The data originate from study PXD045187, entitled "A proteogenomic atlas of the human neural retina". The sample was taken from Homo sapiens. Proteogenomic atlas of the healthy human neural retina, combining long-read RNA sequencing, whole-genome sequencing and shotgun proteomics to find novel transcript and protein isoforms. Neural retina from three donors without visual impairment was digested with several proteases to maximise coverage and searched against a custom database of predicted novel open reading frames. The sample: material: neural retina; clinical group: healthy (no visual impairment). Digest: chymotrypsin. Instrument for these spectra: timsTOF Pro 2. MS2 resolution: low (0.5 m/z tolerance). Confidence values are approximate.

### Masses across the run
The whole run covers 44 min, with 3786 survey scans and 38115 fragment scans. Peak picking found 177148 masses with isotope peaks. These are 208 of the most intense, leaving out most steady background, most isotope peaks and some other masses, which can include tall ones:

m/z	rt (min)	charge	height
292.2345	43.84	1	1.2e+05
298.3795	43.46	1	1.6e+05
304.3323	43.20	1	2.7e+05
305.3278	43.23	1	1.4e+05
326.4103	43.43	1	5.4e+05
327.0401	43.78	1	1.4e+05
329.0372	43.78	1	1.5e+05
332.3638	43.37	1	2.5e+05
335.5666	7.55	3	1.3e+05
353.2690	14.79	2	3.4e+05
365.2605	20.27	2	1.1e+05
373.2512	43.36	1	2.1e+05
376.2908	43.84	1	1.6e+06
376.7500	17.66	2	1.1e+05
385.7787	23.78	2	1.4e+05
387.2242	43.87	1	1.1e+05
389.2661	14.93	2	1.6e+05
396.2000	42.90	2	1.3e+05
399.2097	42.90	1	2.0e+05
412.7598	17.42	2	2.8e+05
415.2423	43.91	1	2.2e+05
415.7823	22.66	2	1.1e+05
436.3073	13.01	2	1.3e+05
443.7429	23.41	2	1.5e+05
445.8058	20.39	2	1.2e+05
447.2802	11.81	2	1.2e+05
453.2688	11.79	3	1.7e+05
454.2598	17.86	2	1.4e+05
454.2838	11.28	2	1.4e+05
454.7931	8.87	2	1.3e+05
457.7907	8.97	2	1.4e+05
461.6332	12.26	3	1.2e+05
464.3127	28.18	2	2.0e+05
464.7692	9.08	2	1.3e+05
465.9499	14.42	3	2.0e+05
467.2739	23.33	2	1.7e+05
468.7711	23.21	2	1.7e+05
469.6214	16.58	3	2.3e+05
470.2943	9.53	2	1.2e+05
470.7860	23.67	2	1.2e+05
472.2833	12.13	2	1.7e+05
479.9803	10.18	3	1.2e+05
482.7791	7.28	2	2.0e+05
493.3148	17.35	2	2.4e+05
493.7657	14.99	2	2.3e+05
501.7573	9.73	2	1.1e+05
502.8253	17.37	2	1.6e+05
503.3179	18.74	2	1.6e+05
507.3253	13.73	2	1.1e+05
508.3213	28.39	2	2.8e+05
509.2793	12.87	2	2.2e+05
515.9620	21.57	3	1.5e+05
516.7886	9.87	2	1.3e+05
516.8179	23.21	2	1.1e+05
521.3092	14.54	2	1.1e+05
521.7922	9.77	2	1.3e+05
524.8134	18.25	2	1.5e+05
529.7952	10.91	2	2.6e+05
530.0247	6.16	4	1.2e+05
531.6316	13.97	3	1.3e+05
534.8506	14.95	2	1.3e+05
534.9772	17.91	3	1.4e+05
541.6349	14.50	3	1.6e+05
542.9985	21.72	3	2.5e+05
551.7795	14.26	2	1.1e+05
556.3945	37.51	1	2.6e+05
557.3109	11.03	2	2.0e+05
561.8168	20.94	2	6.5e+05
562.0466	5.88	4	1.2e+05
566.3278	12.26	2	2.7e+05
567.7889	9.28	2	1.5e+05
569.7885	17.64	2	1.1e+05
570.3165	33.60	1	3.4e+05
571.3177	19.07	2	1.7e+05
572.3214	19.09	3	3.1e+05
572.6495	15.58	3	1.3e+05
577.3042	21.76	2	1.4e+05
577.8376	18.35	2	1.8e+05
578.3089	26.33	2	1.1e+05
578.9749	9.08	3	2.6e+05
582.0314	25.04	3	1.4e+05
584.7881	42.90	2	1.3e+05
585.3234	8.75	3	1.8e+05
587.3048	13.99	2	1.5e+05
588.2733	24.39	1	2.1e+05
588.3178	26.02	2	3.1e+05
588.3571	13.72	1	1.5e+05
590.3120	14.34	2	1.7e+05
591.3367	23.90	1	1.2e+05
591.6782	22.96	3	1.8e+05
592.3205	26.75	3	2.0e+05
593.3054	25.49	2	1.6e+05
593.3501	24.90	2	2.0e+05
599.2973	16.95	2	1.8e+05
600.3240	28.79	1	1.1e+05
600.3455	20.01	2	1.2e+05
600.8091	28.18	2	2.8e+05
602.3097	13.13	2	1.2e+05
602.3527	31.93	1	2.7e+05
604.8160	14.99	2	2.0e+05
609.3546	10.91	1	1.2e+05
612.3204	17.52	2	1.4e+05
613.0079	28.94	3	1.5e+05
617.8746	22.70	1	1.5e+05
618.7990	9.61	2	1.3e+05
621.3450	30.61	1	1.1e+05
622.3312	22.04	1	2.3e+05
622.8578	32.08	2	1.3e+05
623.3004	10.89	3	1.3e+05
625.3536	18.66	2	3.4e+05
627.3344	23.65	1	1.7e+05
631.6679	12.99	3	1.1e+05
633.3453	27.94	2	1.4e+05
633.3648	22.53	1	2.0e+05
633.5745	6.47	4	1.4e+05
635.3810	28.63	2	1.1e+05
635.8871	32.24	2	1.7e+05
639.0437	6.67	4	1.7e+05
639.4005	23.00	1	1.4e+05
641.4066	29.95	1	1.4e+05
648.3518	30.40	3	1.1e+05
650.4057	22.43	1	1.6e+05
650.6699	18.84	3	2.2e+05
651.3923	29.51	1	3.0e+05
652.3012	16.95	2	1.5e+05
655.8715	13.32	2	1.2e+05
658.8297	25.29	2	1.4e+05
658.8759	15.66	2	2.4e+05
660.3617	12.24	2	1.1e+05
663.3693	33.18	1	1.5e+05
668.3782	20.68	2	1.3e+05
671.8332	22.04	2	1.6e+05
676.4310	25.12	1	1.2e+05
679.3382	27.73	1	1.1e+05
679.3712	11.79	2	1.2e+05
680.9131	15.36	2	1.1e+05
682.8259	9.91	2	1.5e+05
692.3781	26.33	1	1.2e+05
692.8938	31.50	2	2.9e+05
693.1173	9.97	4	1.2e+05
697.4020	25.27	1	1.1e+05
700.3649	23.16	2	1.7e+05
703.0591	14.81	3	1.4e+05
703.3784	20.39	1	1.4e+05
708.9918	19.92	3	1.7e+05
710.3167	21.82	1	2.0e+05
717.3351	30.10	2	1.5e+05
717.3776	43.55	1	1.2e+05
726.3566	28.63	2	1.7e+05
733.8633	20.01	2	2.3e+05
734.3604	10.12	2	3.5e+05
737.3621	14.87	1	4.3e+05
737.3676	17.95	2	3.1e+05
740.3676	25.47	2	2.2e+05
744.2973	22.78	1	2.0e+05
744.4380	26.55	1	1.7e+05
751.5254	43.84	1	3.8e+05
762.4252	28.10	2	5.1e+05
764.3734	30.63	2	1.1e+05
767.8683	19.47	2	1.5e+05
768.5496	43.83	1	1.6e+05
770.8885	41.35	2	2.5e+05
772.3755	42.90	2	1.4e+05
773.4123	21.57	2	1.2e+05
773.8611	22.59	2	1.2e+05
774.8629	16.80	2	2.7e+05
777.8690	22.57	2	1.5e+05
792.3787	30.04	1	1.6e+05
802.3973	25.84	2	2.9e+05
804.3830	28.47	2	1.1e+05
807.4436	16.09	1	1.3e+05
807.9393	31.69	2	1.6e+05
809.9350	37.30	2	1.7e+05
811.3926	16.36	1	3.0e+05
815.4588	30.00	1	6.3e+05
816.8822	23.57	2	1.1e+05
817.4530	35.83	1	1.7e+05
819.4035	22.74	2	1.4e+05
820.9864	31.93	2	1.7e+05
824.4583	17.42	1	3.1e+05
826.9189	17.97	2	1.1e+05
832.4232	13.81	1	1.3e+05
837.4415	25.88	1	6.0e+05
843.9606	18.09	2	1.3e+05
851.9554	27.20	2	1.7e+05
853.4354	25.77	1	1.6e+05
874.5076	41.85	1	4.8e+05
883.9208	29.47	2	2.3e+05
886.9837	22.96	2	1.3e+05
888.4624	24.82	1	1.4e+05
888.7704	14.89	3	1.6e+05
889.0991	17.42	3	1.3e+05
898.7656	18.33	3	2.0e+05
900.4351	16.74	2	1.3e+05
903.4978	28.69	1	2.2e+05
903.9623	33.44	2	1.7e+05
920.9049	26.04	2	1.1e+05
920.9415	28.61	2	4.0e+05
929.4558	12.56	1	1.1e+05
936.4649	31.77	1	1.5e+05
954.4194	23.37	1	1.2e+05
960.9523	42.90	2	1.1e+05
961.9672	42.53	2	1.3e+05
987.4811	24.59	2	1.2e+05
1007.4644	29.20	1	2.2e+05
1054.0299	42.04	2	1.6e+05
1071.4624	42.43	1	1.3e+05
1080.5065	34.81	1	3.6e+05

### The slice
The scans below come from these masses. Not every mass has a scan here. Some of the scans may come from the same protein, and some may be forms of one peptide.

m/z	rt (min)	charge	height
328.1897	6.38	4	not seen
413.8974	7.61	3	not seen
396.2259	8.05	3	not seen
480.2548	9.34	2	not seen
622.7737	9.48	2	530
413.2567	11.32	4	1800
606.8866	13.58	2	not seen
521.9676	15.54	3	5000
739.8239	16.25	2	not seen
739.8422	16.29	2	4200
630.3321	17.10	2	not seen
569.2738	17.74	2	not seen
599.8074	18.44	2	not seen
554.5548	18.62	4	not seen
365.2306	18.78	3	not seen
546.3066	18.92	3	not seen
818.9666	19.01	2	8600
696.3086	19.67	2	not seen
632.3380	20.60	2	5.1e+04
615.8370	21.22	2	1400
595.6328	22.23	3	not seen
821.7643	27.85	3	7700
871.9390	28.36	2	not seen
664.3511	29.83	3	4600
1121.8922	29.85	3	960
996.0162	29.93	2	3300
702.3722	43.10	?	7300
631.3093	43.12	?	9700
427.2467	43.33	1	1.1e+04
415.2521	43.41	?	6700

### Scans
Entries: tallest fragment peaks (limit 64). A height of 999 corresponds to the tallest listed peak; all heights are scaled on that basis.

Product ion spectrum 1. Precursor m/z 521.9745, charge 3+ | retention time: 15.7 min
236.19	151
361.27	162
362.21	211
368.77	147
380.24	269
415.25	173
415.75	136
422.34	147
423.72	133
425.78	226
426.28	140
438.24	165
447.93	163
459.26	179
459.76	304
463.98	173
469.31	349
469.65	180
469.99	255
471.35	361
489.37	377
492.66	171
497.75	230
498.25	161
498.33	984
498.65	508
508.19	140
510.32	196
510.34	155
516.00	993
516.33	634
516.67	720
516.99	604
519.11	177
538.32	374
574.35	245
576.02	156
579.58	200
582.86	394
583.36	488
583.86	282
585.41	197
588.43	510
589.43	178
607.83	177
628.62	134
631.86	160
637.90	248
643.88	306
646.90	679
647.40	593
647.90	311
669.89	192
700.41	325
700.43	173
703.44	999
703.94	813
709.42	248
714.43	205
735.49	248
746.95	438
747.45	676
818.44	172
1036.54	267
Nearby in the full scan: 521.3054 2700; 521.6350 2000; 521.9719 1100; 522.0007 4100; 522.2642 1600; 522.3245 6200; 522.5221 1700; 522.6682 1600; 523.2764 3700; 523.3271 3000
Putative peptide: ASIKKGEDFVKTLK (0.99)
Labelled peaks:
y3 361.27
y4 489.37
y5 588.43
y6 735.49
y7++ 425.78
y9 1036.54
y9++ 519.11
y10++ 582.86
y11++ 646.90
y12++ 703.44
y12+++ 469.31
y13++ 746.95
y13+++ 498.33
b6 585.41
b7 714.43
b8++ 415.25
b10++ 538.32
b13++ 709.42
b13-H2O++ 700.43
p-H2O+++ 516.00
y5 isotope 589.43

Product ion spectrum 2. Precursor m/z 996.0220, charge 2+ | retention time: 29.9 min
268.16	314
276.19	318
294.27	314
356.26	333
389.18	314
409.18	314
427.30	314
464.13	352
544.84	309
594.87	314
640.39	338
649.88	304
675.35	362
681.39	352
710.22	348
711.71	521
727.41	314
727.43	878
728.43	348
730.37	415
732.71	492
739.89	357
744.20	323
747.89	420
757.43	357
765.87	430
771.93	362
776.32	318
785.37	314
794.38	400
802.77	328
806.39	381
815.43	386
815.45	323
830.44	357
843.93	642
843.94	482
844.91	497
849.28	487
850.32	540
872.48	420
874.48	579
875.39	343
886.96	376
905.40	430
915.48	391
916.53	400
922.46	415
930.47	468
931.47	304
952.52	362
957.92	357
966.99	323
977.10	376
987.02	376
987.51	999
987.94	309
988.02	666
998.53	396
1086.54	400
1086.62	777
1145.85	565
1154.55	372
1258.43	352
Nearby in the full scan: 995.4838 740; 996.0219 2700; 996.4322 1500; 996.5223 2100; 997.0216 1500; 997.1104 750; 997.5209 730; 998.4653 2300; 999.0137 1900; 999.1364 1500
Putative peptide: VKQKGADFLVTEVENGGSL (0.99)
Labelled peaks:
y3 276.19
y7 675.35
y9 905.40
b3 356.26
b7 727.43
b8 874.48
b10 1086.62
p-H2O++ 987.02
b7 isotope 728.43
b8 isotope 875.39

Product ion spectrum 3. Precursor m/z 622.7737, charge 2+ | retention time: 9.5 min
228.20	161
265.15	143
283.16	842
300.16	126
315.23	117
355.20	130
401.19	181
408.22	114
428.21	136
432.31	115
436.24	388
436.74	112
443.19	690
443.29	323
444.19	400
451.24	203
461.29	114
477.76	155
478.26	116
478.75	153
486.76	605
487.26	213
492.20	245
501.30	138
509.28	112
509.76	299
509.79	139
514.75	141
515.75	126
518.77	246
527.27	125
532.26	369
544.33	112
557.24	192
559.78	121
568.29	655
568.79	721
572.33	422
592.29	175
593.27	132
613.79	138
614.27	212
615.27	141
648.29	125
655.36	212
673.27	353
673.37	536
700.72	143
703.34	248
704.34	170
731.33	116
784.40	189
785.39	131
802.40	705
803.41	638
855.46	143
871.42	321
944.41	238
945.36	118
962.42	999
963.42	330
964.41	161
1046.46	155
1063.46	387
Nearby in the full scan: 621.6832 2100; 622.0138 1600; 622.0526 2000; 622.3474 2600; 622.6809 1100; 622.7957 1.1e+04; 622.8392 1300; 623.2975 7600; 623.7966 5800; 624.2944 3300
Putative peptide: VKSQETEC[Carbamidomethyl]TY (0.99)
Labelled peaks:
y2 283.16
y3 443.19
y5 673.27
b2 228.20
b3 315.23
b4 443.29
b5 572.33
b8 962.42
b9 1063.46
b9++ 532.26
y2-H2O 265.15
b6-H2O 655.36
b7-H2O 784.40
b8-H2O 944.41
b9-NH3 1046.46
a5 544.33
y6 or b7 802.40
p-H2O++ 613.79
b8-H2O isotope 945.36
b8 isotope 963.42

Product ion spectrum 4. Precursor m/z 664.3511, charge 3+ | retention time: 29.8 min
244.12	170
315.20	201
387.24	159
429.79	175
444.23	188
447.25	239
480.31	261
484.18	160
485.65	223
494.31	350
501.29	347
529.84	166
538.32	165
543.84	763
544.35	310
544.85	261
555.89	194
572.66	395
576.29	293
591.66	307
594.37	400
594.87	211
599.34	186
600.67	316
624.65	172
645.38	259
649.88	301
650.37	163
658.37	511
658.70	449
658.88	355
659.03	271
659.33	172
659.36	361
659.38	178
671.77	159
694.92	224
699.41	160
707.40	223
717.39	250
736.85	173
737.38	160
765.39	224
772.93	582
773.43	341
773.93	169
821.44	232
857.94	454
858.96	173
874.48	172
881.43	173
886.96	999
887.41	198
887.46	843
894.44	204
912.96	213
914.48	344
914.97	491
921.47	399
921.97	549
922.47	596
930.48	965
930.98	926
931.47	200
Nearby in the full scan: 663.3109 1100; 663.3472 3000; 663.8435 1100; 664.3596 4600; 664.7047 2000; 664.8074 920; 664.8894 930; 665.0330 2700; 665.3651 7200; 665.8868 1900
Putative peptide: VKQKGADFLVTEVENGGSL (0.99)
Labelled peaks:
y5 447.25
y6 576.29
b4 484.18
b8 874.48
b9++ 494.31
b10++ 543.84
b11++ 594.37
b12++ 659.36
b14++ 772.93
b17++ 886.96
b18++ 930.48
y4-H2O 315.20
b13-H2O++ or a7 699.41

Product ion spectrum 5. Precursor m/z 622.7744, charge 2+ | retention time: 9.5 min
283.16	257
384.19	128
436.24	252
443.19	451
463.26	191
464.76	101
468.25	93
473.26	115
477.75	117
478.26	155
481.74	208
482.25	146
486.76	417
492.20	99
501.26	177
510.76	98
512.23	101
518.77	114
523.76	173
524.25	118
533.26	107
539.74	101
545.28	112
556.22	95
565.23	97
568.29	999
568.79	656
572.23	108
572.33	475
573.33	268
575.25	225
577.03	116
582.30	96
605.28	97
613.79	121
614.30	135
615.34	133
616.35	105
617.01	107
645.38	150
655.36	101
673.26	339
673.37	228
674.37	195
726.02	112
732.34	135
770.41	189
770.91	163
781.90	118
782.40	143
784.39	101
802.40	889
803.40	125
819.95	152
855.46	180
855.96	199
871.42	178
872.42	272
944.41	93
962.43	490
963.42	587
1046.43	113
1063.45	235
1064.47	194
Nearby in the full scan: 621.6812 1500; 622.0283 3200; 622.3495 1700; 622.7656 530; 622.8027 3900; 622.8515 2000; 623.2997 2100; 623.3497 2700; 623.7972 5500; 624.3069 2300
Same precursor as scan 3 and at about the same time. The peaks in common include scan 3's b5, b8, b9, y2, y3 and y5.
Putative peptide: VKSQETEC[Carbamidomethyl]TY (0.99)
Labelled peaks:
y2 283.16
y3 443.19
y4 572.23
y5 673.26
b5 572.33
b6 673.37
b8 962.43
b9 1063.45
b6-H2O 655.36
b7-H2O 784.39
b8-H2O 944.41
b9-NH3 1046.43
y6 or b7 802.40
p-H2O++ 613.79
b9 isotope 1064.47

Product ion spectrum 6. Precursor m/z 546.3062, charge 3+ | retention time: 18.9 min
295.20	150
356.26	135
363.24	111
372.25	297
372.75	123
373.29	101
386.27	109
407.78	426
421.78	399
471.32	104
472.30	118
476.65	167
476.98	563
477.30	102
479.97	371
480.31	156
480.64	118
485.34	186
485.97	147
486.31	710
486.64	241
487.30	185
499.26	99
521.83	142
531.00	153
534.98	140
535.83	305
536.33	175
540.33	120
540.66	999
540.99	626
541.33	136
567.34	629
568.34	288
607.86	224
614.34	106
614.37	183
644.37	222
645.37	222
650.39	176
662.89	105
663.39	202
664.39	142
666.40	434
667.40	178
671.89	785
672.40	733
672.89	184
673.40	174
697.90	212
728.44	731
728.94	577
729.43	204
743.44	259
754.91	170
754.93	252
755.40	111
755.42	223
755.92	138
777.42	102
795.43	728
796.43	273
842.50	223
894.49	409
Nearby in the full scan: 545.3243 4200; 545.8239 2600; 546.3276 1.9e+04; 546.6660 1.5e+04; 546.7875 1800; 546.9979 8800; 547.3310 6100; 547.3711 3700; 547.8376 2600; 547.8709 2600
Putative peptide: KNIC[Carbamidomethyl]KVVEVGSKIY (0.99)
Labelled peaks:
y2 295.20
y5 567.34
y6 666.40
y7 795.43
y8 894.49
y12++ 697.90
y13++ 754.93
b3 356.26
b5 644.37
b6 743.44
b6++ 372.25
b7 842.50
b7++ 421.78
b9++ 535.83
b11++ 607.86
b12++ 671.89
b13++ 728.44
b4-NH3 499.26
b8++ or b13+++ 486.31
p-H2O+++ 540.66
y5 isotope 568.34
y6 isotope 667.40
y7 isotope 796.43

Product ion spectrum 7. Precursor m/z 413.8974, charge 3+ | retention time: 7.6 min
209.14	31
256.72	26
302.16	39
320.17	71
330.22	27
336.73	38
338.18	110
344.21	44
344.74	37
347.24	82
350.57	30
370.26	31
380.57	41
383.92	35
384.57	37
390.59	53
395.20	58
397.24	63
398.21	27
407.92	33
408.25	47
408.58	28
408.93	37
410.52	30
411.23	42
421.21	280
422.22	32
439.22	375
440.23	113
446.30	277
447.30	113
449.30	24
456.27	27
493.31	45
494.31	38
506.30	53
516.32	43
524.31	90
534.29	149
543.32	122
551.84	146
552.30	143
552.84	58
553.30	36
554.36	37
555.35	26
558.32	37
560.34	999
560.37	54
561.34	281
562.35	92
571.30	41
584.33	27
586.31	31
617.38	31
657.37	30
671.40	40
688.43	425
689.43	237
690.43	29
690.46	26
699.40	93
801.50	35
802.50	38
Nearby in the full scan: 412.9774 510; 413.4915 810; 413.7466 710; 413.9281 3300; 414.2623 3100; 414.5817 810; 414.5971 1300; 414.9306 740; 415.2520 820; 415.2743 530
Putative peptide: HAETIKNVRTA (0.99)
Labelled peaks:
y3 347.24
y4 446.30
y5 560.34
y6 688.43
y7 801.50
y10++ 551.84
b2 209.14
b3 338.18
b4 439.22
b5 552.30
y3-NH3 330.22
b3-H2O 320.17
b4-H2O 421.21
b5-H2O 534.29
b4-H2O isotope 422.22
b4 isotope 440.23
y6 isotope 689.43

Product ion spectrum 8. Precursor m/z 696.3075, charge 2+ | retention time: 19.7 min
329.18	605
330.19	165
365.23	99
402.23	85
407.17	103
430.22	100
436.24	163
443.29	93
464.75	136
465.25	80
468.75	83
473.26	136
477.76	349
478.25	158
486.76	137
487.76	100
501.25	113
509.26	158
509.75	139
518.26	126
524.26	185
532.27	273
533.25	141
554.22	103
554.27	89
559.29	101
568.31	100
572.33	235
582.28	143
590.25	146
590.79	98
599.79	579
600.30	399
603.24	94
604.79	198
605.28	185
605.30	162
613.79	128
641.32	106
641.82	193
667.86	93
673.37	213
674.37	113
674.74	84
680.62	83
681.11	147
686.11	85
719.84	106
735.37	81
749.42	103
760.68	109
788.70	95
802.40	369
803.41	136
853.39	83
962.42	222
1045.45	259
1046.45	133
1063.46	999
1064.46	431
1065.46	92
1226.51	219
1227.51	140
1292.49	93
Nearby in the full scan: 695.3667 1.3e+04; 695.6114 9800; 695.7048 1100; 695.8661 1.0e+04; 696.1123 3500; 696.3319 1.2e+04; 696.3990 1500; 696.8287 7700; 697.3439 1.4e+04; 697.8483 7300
Against scan 5, this peptide measures about 147.07 Da heavier. Recurring here: scan 5's b5, b6, b8 and b9. Moved by the same mass: that scan's y2 to 430.22 (y3 here), y3 to 590.25 (y4 here).
Putative peptide: VKSQETEC[Carbamidomethyl]TYF (0.99)
Labelled peaks:
y2 329.18
y3 430.22
y4 590.25
y10 1292.49
b4 443.29
b5 572.33
b6 673.37
b7 802.40
b8 962.42
b9 1063.46
b10 1226.51
b5-H2O 554.22
b9-H2O 1045.45
b6 isotope 674.37
b7 isotope 803.41
b9 isotope 1064.46
b10 isotope 1227.51

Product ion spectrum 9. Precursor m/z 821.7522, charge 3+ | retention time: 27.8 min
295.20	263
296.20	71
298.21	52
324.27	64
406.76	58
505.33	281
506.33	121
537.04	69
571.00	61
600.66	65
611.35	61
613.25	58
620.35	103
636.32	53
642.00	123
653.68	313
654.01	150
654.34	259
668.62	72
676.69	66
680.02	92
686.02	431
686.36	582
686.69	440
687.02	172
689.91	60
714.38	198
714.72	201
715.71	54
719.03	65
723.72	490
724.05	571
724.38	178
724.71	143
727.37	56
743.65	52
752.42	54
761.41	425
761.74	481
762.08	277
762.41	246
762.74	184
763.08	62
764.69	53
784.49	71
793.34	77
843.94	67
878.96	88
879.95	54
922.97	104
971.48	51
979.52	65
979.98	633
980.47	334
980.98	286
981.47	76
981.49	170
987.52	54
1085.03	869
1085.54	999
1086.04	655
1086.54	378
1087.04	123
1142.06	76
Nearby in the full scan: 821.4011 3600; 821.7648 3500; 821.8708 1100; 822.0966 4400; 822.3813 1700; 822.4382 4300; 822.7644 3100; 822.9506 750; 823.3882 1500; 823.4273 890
Putative peptide: HAETIKNVRTATESFASDPILY (0.90)
Labelled peaks:
y2 295.20
y4 505.33
y5 620.35
b11++ 611.35
b16++ 878.96
b17++ 922.97
b18++ 979.98
b19+++ 686.36
b20++ 1085.54
b20+++ 724.05
b21+++ 761.74
y4 isotope 506.33

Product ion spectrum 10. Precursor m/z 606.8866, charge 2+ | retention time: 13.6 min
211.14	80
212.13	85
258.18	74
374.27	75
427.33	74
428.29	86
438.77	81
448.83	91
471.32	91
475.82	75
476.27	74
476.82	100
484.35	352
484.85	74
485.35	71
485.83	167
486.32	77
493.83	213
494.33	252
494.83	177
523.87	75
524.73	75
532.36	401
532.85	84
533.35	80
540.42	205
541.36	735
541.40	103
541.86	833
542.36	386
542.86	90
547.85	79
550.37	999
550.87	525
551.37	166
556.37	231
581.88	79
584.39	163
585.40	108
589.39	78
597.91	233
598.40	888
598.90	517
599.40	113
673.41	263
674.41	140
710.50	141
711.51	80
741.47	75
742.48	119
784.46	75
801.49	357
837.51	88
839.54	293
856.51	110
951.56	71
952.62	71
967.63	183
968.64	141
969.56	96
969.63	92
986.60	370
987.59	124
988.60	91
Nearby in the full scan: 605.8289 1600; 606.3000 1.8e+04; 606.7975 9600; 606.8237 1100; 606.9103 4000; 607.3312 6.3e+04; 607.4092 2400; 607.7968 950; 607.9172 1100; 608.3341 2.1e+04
Putative peptide: LLGKKGIEKNL (0.99)
Labelled peaks:
y3 374.27
y6 673.41
y7 801.49
y9 986.60
y9++ 493.83
y10++ 550.37
b5 540.42
b7 710.50
b8 839.54
b9 967.63
b9++ 484.35
y4-NH3 486.32
y7-NH3 784.46
b10++ or y10-H2O++ 541.36
p-H2O++ 597.91
y6 isotope 674.41
b7 isotope 711.51
y9 isotope 987.59

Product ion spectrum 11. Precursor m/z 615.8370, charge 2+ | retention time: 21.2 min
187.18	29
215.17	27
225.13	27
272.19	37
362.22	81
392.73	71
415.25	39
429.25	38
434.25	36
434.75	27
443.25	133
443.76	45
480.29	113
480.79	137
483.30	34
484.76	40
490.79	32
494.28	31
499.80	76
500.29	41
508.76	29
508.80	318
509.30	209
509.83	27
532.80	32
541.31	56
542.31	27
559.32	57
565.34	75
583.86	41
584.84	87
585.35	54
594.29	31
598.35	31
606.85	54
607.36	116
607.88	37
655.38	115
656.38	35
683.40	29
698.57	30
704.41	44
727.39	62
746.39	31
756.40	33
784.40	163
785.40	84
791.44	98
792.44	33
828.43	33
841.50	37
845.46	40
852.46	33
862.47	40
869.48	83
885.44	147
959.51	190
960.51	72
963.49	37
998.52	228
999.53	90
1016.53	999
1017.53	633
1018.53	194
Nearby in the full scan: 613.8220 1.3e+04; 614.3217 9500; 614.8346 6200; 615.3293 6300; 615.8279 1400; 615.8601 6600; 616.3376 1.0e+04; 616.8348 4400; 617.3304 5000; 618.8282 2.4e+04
Putative peptide: TIGPASRSVETL (0.99)
Labelled peaks:
y3 362.22
y6 704.41
y7 791.44
y8 862.47
y9 959.51
y9++ 480.29
y10 1016.53
y10++ 508.80
y11++ 565.34
b3 272.19
b7 683.40
b9 869.48
b10 998.52
y4-H2O 443.25
y8-NH3 845.46
b6-H2O 509.30
b9-NH3 852.46
a2 187.18
a7 655.38
a9 841.50
p-H2O++ 606.85
y7 isotope 792.44
y9 isotope 960.51
y10 isotope 1017.53

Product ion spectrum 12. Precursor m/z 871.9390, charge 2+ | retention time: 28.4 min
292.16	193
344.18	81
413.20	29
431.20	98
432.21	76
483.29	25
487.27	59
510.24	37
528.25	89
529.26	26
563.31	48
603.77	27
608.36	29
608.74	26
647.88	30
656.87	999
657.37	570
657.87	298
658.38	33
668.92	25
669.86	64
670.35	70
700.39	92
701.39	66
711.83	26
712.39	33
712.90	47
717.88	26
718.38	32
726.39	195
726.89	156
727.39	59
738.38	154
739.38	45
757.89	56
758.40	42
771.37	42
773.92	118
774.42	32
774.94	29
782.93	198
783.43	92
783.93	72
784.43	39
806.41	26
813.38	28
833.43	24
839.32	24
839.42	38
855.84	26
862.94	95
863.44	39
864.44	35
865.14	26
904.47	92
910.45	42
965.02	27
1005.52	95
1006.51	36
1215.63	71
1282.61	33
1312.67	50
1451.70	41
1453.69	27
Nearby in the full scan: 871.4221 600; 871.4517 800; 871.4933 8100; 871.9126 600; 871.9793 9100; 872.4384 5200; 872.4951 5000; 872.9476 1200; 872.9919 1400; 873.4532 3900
Putative peptide: DIDSPPITARNTGIIC[Carbamidomethyl] (0.99)
Labelled peaks:
y2 292.16
y5 563.31
y7 833.43
y8 904.47
y9 1005.52
y11 1215.63
y12 1312.67
y12++ 656.87
y13++ 700.39
y14++ 757.89
b3 344.18
b4 431.20
b5 528.25
b7 738.38
b8 839.42
b9 910.45
b14 1451.70
b14++ 726.39
b15++ 782.93
b4-H2O 413.20
b5-H2O 510.24
b15-H2O++ 773.92
p-H2O++ 862.94
b5 isotope 529.26
b7 isotope 739.38
y9 isotope 1006.51

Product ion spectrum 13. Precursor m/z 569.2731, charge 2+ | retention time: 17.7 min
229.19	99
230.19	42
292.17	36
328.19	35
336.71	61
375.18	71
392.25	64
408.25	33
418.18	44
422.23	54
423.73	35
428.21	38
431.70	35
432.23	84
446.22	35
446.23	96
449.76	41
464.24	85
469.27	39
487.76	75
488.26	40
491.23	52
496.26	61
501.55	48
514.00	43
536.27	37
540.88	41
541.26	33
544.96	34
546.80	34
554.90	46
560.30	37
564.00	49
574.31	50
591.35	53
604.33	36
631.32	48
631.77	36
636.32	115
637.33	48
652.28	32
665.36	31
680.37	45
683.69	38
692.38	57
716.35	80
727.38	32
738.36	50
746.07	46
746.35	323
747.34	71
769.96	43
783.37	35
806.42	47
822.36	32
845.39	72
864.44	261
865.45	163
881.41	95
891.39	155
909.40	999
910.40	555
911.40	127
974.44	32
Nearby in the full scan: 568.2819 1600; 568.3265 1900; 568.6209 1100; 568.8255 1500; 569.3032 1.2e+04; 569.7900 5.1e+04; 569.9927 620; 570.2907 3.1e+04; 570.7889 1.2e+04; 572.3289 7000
Putative peptide: SGETAKGDYPL (0.99)
Labelled peaks:
y2 229.19
y3 392.25
y6 692.38
y8 864.44
b4 375.18
b5 446.23
b6 574.31
b7 631.32
b8 746.35
b9 909.40
b5-H2O 428.21
b9-H2O 891.39
a5 418.18
a9 881.41
b8 isotope 747.34
y8 isotope 865.45
b9 isotope 910.40

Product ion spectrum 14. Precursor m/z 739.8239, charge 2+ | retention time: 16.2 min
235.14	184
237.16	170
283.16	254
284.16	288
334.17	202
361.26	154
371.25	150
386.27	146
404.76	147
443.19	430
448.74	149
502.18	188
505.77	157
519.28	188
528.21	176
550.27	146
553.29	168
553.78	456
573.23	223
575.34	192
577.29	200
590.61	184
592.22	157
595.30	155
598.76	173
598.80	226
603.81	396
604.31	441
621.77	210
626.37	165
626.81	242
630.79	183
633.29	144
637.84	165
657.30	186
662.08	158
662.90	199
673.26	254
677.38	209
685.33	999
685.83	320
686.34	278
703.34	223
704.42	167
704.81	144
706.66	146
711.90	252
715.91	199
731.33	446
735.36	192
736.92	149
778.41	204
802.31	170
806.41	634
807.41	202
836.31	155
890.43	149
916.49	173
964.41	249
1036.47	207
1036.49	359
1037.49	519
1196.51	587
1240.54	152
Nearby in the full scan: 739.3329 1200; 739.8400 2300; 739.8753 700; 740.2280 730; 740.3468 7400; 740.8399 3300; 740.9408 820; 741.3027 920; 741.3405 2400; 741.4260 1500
Relative to scan 5, the neutral mass is about 234.10 Da heavier. The peaks in common include that scan's y2, y3 and y5. Moved by the same mass: that scan's b5 to 806.41 (b7 here), b8 to 1196.51 (b10 here).
Putative peptide: SFVKSQETEC[Carbamidomethyl]TY (0.99)
Labelled peaks:
y2 283.16
y3 443.19
y5 673.26
y6 802.31
y9++ 573.23
b2 235.14
b3 334.17
b6 677.38
b7 806.41
b9 1036.49
b10 1196.51
b8-NH3 890.43
a7 778.41
b7 isotope 807.41

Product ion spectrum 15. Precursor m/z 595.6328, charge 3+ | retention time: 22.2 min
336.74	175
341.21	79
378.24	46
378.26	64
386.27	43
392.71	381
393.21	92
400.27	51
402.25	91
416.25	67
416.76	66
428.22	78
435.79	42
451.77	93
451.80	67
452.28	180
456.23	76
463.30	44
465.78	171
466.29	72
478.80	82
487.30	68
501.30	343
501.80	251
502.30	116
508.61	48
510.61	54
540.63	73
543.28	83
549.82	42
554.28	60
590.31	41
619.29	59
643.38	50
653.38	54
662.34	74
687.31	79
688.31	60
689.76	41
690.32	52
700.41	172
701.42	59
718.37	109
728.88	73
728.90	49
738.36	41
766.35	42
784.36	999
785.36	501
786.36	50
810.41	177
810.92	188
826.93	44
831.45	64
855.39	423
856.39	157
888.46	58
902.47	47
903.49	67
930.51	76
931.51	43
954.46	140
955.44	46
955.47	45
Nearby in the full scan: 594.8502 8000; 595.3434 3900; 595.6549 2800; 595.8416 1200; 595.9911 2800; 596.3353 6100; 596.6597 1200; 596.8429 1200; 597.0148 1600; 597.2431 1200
Putative peptide: SKKNEIMVAPDKDYF (0.99)
Labelled peaks:
y5 687.31
y6 784.36
y6++ 392.71
y7 855.39
y7++ 428.22
y8 954.46
y9++ 543.28
b6 700.41
b7 831.45
b7++ 416.25
b8 930.51
b8++ 465.78
b9++ 501.30
b10++ 549.82
b13++ 728.88
b14++ 810.41
y4-H2O 554.28
y6-H2O 766.35
b6 isotope 701.42
y7 isotope 856.39
b8 isotope 931.51
y8 isotope 955.44

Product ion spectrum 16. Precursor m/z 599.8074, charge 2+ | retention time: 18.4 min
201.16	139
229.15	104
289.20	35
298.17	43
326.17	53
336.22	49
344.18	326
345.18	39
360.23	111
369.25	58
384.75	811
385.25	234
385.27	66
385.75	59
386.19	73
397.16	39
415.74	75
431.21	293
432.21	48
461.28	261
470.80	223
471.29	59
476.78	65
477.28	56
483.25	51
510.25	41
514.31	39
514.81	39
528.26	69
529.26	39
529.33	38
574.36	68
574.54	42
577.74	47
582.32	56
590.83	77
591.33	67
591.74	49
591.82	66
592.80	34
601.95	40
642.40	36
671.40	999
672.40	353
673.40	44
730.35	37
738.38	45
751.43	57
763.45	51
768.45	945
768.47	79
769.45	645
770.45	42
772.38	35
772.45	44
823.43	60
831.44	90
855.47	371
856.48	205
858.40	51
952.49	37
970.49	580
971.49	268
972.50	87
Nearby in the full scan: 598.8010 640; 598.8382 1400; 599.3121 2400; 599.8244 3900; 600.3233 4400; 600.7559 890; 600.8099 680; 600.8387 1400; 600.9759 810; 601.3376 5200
Relative to scan 12, the neutral mass is about 544.26 Da lighter. Shared peaks include scan 12's b3, b4, b5 and b7. Shifted by that mass: scan 12's y7 to 289.20 (y2 here), y8 to 360.23 (y3 here), y9 to 461.28 (y4 here), y11 to 671.40 (y6 here), y12 to 768.45 (y7 here).
Putative peptide: DIDSPPITARN (0.99)
Labelled peaks:
y2 289.20
y3 360.23
y4 461.28
y5 574.36
y6 671.40
y6++ 336.22
y7 768.45
y7++ 384.75
y8 855.47
y9 970.49
b2 229.15
b3 344.18
b4 431.21
b5 528.26
b7 738.38
y7-NH3 751.43
y9-H2O 952.49
b3-H2O 326.17
b5-H2O 510.25
a2 201.16
b4 isotope 432.21
y6 isotope 672.40
y8 isotope 856.48
y9 isotope 971.49

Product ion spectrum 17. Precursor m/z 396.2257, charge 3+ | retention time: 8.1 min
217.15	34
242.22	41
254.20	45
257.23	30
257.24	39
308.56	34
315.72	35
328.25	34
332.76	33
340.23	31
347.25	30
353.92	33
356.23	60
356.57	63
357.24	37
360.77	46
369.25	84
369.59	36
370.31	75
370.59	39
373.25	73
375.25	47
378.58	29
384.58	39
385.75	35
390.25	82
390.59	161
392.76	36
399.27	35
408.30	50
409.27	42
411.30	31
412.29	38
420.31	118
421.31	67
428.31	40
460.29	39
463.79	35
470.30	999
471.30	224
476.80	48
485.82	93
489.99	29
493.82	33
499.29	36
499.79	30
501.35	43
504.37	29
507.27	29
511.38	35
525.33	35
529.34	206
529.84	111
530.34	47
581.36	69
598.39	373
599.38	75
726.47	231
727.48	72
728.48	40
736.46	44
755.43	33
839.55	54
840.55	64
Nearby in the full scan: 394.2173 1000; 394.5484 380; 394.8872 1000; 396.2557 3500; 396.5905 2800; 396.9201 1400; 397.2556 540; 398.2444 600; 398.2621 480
Putative peptide: ESMIKKPRPT (0.99)
Labelled peaks:
y3 373.25
y4 470.30
y5 598.39
y6 726.47
y7 839.55
y7++ 420.31
y9++ 529.34
y8++ or b8++ 485.82
p-H2O+++ 390.59
y4 isotope 471.30
y5 isotope 599.38
y6 isotope 727.48

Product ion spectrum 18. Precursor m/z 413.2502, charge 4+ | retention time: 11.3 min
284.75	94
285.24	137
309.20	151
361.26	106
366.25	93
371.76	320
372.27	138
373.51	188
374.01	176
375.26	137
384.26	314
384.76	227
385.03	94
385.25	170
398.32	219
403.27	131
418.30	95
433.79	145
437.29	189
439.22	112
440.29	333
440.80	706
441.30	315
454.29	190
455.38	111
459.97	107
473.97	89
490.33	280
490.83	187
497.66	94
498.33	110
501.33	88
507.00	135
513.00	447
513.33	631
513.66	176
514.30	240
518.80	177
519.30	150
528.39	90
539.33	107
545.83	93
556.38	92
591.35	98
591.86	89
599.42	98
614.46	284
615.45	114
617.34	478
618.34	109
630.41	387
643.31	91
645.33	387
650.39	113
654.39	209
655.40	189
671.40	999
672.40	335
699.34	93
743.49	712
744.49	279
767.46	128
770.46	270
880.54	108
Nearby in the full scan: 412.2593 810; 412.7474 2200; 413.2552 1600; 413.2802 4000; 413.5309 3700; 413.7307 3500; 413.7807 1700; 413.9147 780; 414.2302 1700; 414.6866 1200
Putative peptide: IRKASDVHEVRKVL (0.99)
Labelled peaks:
y5 614.46
y6 743.49
y7 880.54
y7++ 440.80
y8++ 490.33
y10++ 591.35
y13+++ 513.33
b3 398.32
b5 556.38
b6 671.40
b7 770.46
b8++ 454.29
b9++ 518.80
y4-NH3 498.33
b6-NH3 654.39
a5 528.39
y5 isotope 615.45
b6 isotope 672.40
y6 isotope 744.49

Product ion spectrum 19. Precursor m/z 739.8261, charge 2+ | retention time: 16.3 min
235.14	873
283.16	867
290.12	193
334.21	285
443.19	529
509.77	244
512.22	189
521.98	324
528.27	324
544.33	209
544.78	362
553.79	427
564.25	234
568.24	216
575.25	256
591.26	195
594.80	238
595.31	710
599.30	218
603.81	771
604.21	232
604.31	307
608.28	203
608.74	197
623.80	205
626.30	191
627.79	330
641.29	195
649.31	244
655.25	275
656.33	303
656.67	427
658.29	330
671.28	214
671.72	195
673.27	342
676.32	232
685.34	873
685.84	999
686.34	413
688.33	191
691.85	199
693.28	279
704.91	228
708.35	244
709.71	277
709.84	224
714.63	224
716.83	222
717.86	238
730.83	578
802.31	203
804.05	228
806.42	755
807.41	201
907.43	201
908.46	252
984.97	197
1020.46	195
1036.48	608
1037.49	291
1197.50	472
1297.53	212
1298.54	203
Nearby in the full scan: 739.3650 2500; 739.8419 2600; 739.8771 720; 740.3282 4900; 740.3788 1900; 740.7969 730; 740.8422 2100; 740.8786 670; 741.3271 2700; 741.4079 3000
The same precursor as scan 14 and at about the same time. The peaks in common include that scan's b2, b3, b7, b9, y2, y3, y5 and y6.
Putative peptide: SFVKSQETEC[Carbamidomethyl]TY (0.99)
Labelled peaks:
y2 283.16
y3 443.19
y5 673.27
y6 802.31
b2 235.14
b3 334.21
b7 806.42
b8 907.43
b9 1036.48
b11 1297.53
y5-H2O 655.25
b11++ or a6 649.31
p-H2O++ 730.83
b7 isotope 807.41
b9 isotope 1037.49
b11 isotope 1298.54

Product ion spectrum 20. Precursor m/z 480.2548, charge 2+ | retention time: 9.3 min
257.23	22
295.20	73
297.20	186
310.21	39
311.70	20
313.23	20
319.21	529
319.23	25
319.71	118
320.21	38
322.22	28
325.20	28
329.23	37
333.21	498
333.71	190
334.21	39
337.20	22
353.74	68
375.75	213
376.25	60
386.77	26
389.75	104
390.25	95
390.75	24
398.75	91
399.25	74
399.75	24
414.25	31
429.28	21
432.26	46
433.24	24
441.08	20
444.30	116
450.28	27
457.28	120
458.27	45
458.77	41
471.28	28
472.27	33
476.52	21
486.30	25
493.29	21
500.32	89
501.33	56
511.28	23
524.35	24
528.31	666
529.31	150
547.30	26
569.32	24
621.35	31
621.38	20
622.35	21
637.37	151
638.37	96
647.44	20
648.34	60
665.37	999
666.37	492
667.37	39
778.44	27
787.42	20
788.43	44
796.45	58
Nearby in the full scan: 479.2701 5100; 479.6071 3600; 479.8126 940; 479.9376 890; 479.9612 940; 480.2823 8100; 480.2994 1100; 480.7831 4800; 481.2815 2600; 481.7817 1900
Putative peptide: TARQAHLY (0.99)
Labelled peaks:
y2 295.20
y3 432.26
y6 787.42
b3 329.23
b4 457.28
b5 528.31
b6 665.37
b6++ 333.21
b7 778.44
b7++ 389.75
y3-H2O 414.25
b5-NH3 511.28
b6-H2O 647.44
b6-NH3 648.34
a5 500.32
a6 637.37
b4 isotope 458.27
b5 isotope 529.31
b6 isotope 666.37

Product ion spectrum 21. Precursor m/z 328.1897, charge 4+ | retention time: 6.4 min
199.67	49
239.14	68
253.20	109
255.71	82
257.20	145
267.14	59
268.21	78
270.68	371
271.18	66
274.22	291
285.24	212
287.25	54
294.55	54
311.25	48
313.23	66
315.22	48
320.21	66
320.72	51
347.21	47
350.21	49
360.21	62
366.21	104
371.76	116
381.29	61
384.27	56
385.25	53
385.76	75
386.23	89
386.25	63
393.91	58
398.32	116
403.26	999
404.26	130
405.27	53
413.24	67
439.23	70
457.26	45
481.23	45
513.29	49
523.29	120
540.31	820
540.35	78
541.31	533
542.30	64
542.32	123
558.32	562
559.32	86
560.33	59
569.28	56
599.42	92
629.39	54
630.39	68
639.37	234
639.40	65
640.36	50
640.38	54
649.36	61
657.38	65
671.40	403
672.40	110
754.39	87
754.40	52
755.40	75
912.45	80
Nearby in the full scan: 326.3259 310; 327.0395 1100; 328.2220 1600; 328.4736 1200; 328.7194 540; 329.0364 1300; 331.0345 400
Relative to scan 18, this peptide measures about 340.24 Da lighter. Recurring here: scan 18's b3 and b6. Moved by the same mass, divided by the ion's charge: scan 18's y5 to 274.22 (y2 here), y6 to 403.26 (y3 here), y7 to 540.31 (y4 here), y7++ to 270.68 (y4++ here), y8++ to 320.21 (y5++ here).
Putative peptide: IRKASDVHEVR (0.99)
Labelled peaks:
y2 274.22
y3 403.26
y4 540.31
y4++ 270.68
y5 639.37
y5++ 320.21
y6 754.39
y8 912.45
b3 398.32
b3++ 199.67
b6 671.40
b7++ 385.76
y2-NH3 257.20
y4-NH3 523.29
b2-NH3 253.20
b3-NH3 381.29
y3 isotope 404.26
b6 isotope 672.40

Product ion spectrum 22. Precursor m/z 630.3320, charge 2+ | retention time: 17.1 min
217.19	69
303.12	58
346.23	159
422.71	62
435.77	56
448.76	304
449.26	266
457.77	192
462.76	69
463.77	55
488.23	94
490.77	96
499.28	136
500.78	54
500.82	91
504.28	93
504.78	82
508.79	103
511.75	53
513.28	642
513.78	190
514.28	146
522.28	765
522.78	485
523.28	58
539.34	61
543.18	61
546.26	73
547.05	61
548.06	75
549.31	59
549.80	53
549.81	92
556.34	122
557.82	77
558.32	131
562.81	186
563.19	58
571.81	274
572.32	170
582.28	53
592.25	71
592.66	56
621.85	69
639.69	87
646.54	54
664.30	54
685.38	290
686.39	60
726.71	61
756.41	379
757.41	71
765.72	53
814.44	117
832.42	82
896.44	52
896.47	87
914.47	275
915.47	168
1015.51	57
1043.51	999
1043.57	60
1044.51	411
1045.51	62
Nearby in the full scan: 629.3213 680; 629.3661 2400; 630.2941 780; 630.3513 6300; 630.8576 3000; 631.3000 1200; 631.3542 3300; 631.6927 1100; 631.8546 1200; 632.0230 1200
Putative peptide: TGRIQEAGTEVV (0.99)
Labelled peaks:
y2 217.19
y3 346.23
y5 504.28
y8 832.42
b5 556.34
b6 685.38
b7 756.41
b9 914.47
b9++ 457.77
b10 1043.51
b10++ 522.28
b11++ 571.81
y8-H2O 814.44
b5-NH3 539.34
b9-H2O 896.47
a10 1015.51
b7 isotope 757.41
b9 isotope 915.47

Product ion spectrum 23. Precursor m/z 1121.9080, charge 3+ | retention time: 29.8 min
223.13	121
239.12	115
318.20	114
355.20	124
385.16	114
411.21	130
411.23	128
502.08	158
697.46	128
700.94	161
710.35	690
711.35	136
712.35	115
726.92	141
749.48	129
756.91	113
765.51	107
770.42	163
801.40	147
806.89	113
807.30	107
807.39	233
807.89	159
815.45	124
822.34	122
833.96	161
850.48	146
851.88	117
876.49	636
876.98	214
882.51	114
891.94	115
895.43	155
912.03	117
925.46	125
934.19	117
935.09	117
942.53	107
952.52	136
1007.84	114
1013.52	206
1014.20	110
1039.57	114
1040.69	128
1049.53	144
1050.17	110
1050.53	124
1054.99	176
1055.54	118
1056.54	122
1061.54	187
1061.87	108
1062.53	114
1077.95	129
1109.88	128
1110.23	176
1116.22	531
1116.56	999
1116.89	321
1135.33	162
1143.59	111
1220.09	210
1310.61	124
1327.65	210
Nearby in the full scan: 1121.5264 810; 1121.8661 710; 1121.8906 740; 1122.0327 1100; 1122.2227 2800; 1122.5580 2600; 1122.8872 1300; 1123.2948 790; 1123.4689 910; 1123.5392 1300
Putative peptide: QSQKGVQGIIVVNTEGIPIKSTM[Oxidation]DNPTTTQY (0.90)
Labelled peaks:
y3 411.21
y6 710.35
y14++ 806.89
y16++ 891.94
y22++ 1220.09
y28+++ 1007.84
b10 1039.57
b14++ 726.92
b17++ 876.49
b18++ 925.46
b25++ 1327.65
p-H2O+++ 1116.22
y6 isotope 711.35

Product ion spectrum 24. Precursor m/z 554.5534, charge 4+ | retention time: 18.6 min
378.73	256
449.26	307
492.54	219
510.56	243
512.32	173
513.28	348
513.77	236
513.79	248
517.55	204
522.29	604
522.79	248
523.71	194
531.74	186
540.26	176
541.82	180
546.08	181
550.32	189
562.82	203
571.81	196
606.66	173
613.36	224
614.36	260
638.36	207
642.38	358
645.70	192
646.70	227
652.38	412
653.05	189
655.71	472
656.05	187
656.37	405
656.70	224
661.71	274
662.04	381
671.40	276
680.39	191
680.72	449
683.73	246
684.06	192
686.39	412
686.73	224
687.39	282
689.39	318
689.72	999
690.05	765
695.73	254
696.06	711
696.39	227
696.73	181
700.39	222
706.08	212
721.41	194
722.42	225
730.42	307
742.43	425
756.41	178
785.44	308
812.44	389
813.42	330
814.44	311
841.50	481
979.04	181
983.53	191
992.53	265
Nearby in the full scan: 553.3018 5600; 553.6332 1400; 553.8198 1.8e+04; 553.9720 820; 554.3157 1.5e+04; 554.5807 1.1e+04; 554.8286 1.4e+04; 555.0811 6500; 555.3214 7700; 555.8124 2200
Relative to scan 22, the neutral mass is about 955.54 Da heavier. Shared peaks include that scan's b7, b10++ and b11++.
Putative peptide: TGRIQEAGTEVVKAKAGAGSATL (0.90)
Labelled peaks:
y16++ 730.42
b7 756.41
b7++ 378.73
b10++ 522.29
b11++ 571.81
b21+++ 662.04
p-H2O++++ 550.32

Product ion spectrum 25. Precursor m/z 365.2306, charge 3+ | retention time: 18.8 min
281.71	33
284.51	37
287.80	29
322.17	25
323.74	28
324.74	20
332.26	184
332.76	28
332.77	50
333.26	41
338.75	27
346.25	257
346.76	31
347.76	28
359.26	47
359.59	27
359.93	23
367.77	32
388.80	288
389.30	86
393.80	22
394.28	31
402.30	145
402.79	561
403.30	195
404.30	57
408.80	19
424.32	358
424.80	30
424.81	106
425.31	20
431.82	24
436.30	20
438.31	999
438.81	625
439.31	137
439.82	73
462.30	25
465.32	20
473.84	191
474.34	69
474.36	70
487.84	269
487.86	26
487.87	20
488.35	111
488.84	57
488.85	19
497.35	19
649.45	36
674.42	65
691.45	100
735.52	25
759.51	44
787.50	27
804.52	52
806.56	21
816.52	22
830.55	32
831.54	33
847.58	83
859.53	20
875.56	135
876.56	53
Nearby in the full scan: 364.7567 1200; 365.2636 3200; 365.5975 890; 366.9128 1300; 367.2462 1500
Putative peptide: RPRAPIIAVT (0.85)
Labelled peaks:
y4 403.30
b6 691.45
b6++ 346.25
b7 804.52
b7++ 402.79
b8 875.56
b8++ 438.31
b9++ 487.84
y4 isotope 404.30
b8 isotope 876.56

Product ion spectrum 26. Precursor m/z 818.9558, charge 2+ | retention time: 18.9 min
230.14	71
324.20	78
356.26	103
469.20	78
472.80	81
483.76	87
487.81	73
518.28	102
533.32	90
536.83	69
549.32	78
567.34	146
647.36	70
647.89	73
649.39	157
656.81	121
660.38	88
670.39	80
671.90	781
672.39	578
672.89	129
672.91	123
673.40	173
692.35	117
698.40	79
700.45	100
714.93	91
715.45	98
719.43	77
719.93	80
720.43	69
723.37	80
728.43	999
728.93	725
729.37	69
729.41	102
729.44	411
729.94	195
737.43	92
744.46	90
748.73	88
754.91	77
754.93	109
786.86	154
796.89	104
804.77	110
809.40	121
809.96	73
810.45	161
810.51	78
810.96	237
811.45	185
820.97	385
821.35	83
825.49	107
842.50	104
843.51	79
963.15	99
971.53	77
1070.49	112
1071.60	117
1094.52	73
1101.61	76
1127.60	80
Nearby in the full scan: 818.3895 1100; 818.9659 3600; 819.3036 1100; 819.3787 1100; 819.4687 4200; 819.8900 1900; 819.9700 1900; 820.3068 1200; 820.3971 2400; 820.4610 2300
The same neutral mass as scan 6, in a different charge state and at about the same time. Shared peaks include that scan's b3, b7, b12++, b13++, y5 and y13++.
Putative peptide: KNIC[Carbamidomethyl]KVVEVGSKIY (0.99)
Labelled peaks:
y5 567.34
y13++ 754.93
b3 356.26
b7 842.50
b8 971.53
b9 1070.49
b10 1127.60
b12++ 671.90
b13++ 728.43
y5-H2O 549.32
y6-NH3 649.39
b7-NH3 825.49
a6 715.45
p-H2O++ 809.96

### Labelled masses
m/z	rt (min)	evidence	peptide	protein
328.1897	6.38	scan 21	IRKASDVHEVR	PKM
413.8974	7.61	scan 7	HAETIKNVRTA	PKM
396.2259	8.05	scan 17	ESMIKKPRPT	PKM
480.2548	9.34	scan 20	TARQAHLY	PKM
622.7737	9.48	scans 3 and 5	VKSQETEC[Carbamidomethyl]TY	MDH2
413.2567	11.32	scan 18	IRKASDVHEVRKVL	PKM
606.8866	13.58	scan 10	LLGKKGIEKNL	MDH2
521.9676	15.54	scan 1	ASIKKGEDFVKTLK	MDH2
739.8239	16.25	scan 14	SFVKSQETEC[Carbamidomethyl]TY	MDH2
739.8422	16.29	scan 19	SFVKSQETEC[Carbamidomethyl]TY	MDH2
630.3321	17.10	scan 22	TGRIQEAGTEVV	MDH2
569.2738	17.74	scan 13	SGETAKGDYPL	PKM
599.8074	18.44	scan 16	DIDSPPITARN	PKM
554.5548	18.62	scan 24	TGRIQEAGTEVVKAKAGAGSATL	MDH2
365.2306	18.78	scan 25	RPRAPIIAVT	PKM
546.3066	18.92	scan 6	KNIC[Carbamidomethyl]KVVEVGSKIY	PKM
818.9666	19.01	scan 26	KNIC[Carbamidomethyl]KVVEVGSKIY	PKM
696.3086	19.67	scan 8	VKSQETEC[Carbamidomethyl]TYF	MDH2
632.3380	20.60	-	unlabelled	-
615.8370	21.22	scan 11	TIGPASRSVETL	PKM
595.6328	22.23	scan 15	SKKNEIMVAPDKDYF	DYNLRB1
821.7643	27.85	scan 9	HAETIKNVRTATESFASDPILY	PKM
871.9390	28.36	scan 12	DIDSPPITARNTGIIC[Carbamidomethyl]	PKM
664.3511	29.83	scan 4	VKQKGADFLVTEVENGGSL	PKM
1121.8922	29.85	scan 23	QSQKGVQGIIVVNTEGIPIKSTM[Oxidation]DNPTTTQY	DYNLRB1
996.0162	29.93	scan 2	VKQKGADFLVTEVENGGSL	PKM
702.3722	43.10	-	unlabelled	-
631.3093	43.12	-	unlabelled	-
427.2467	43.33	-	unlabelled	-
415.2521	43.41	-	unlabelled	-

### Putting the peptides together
- Scans 1, 3, 5, 8, 10, 14, 19, 22 and 24: 7 peptides of Malate dehydrogenase, mitochondrial (MDH2, P40926). These scans cover residues 227-249, 276-288, 293-303 and 325-338 of its 338 residues.
- Scans 2, 4, 6, 7, 9, 11, 12, 13, 16, 17, 18, 20, 21, 25 and 26: 13 peptides of Pyruvate kinase PKM (PKM, P14618). These scans cover residues 34-61, 84-105, 162-175, 185-203, 245-258, 332-341, 362-372, 445-454 and 459-466 of its 531 residues.
- Scans 15 and 23: 2 peptides of Dynein light chain roadblock-type 1 (DYNLRB1, Q9NP97). These scans cover residues 12-42 and 73-87 of its 96 residues.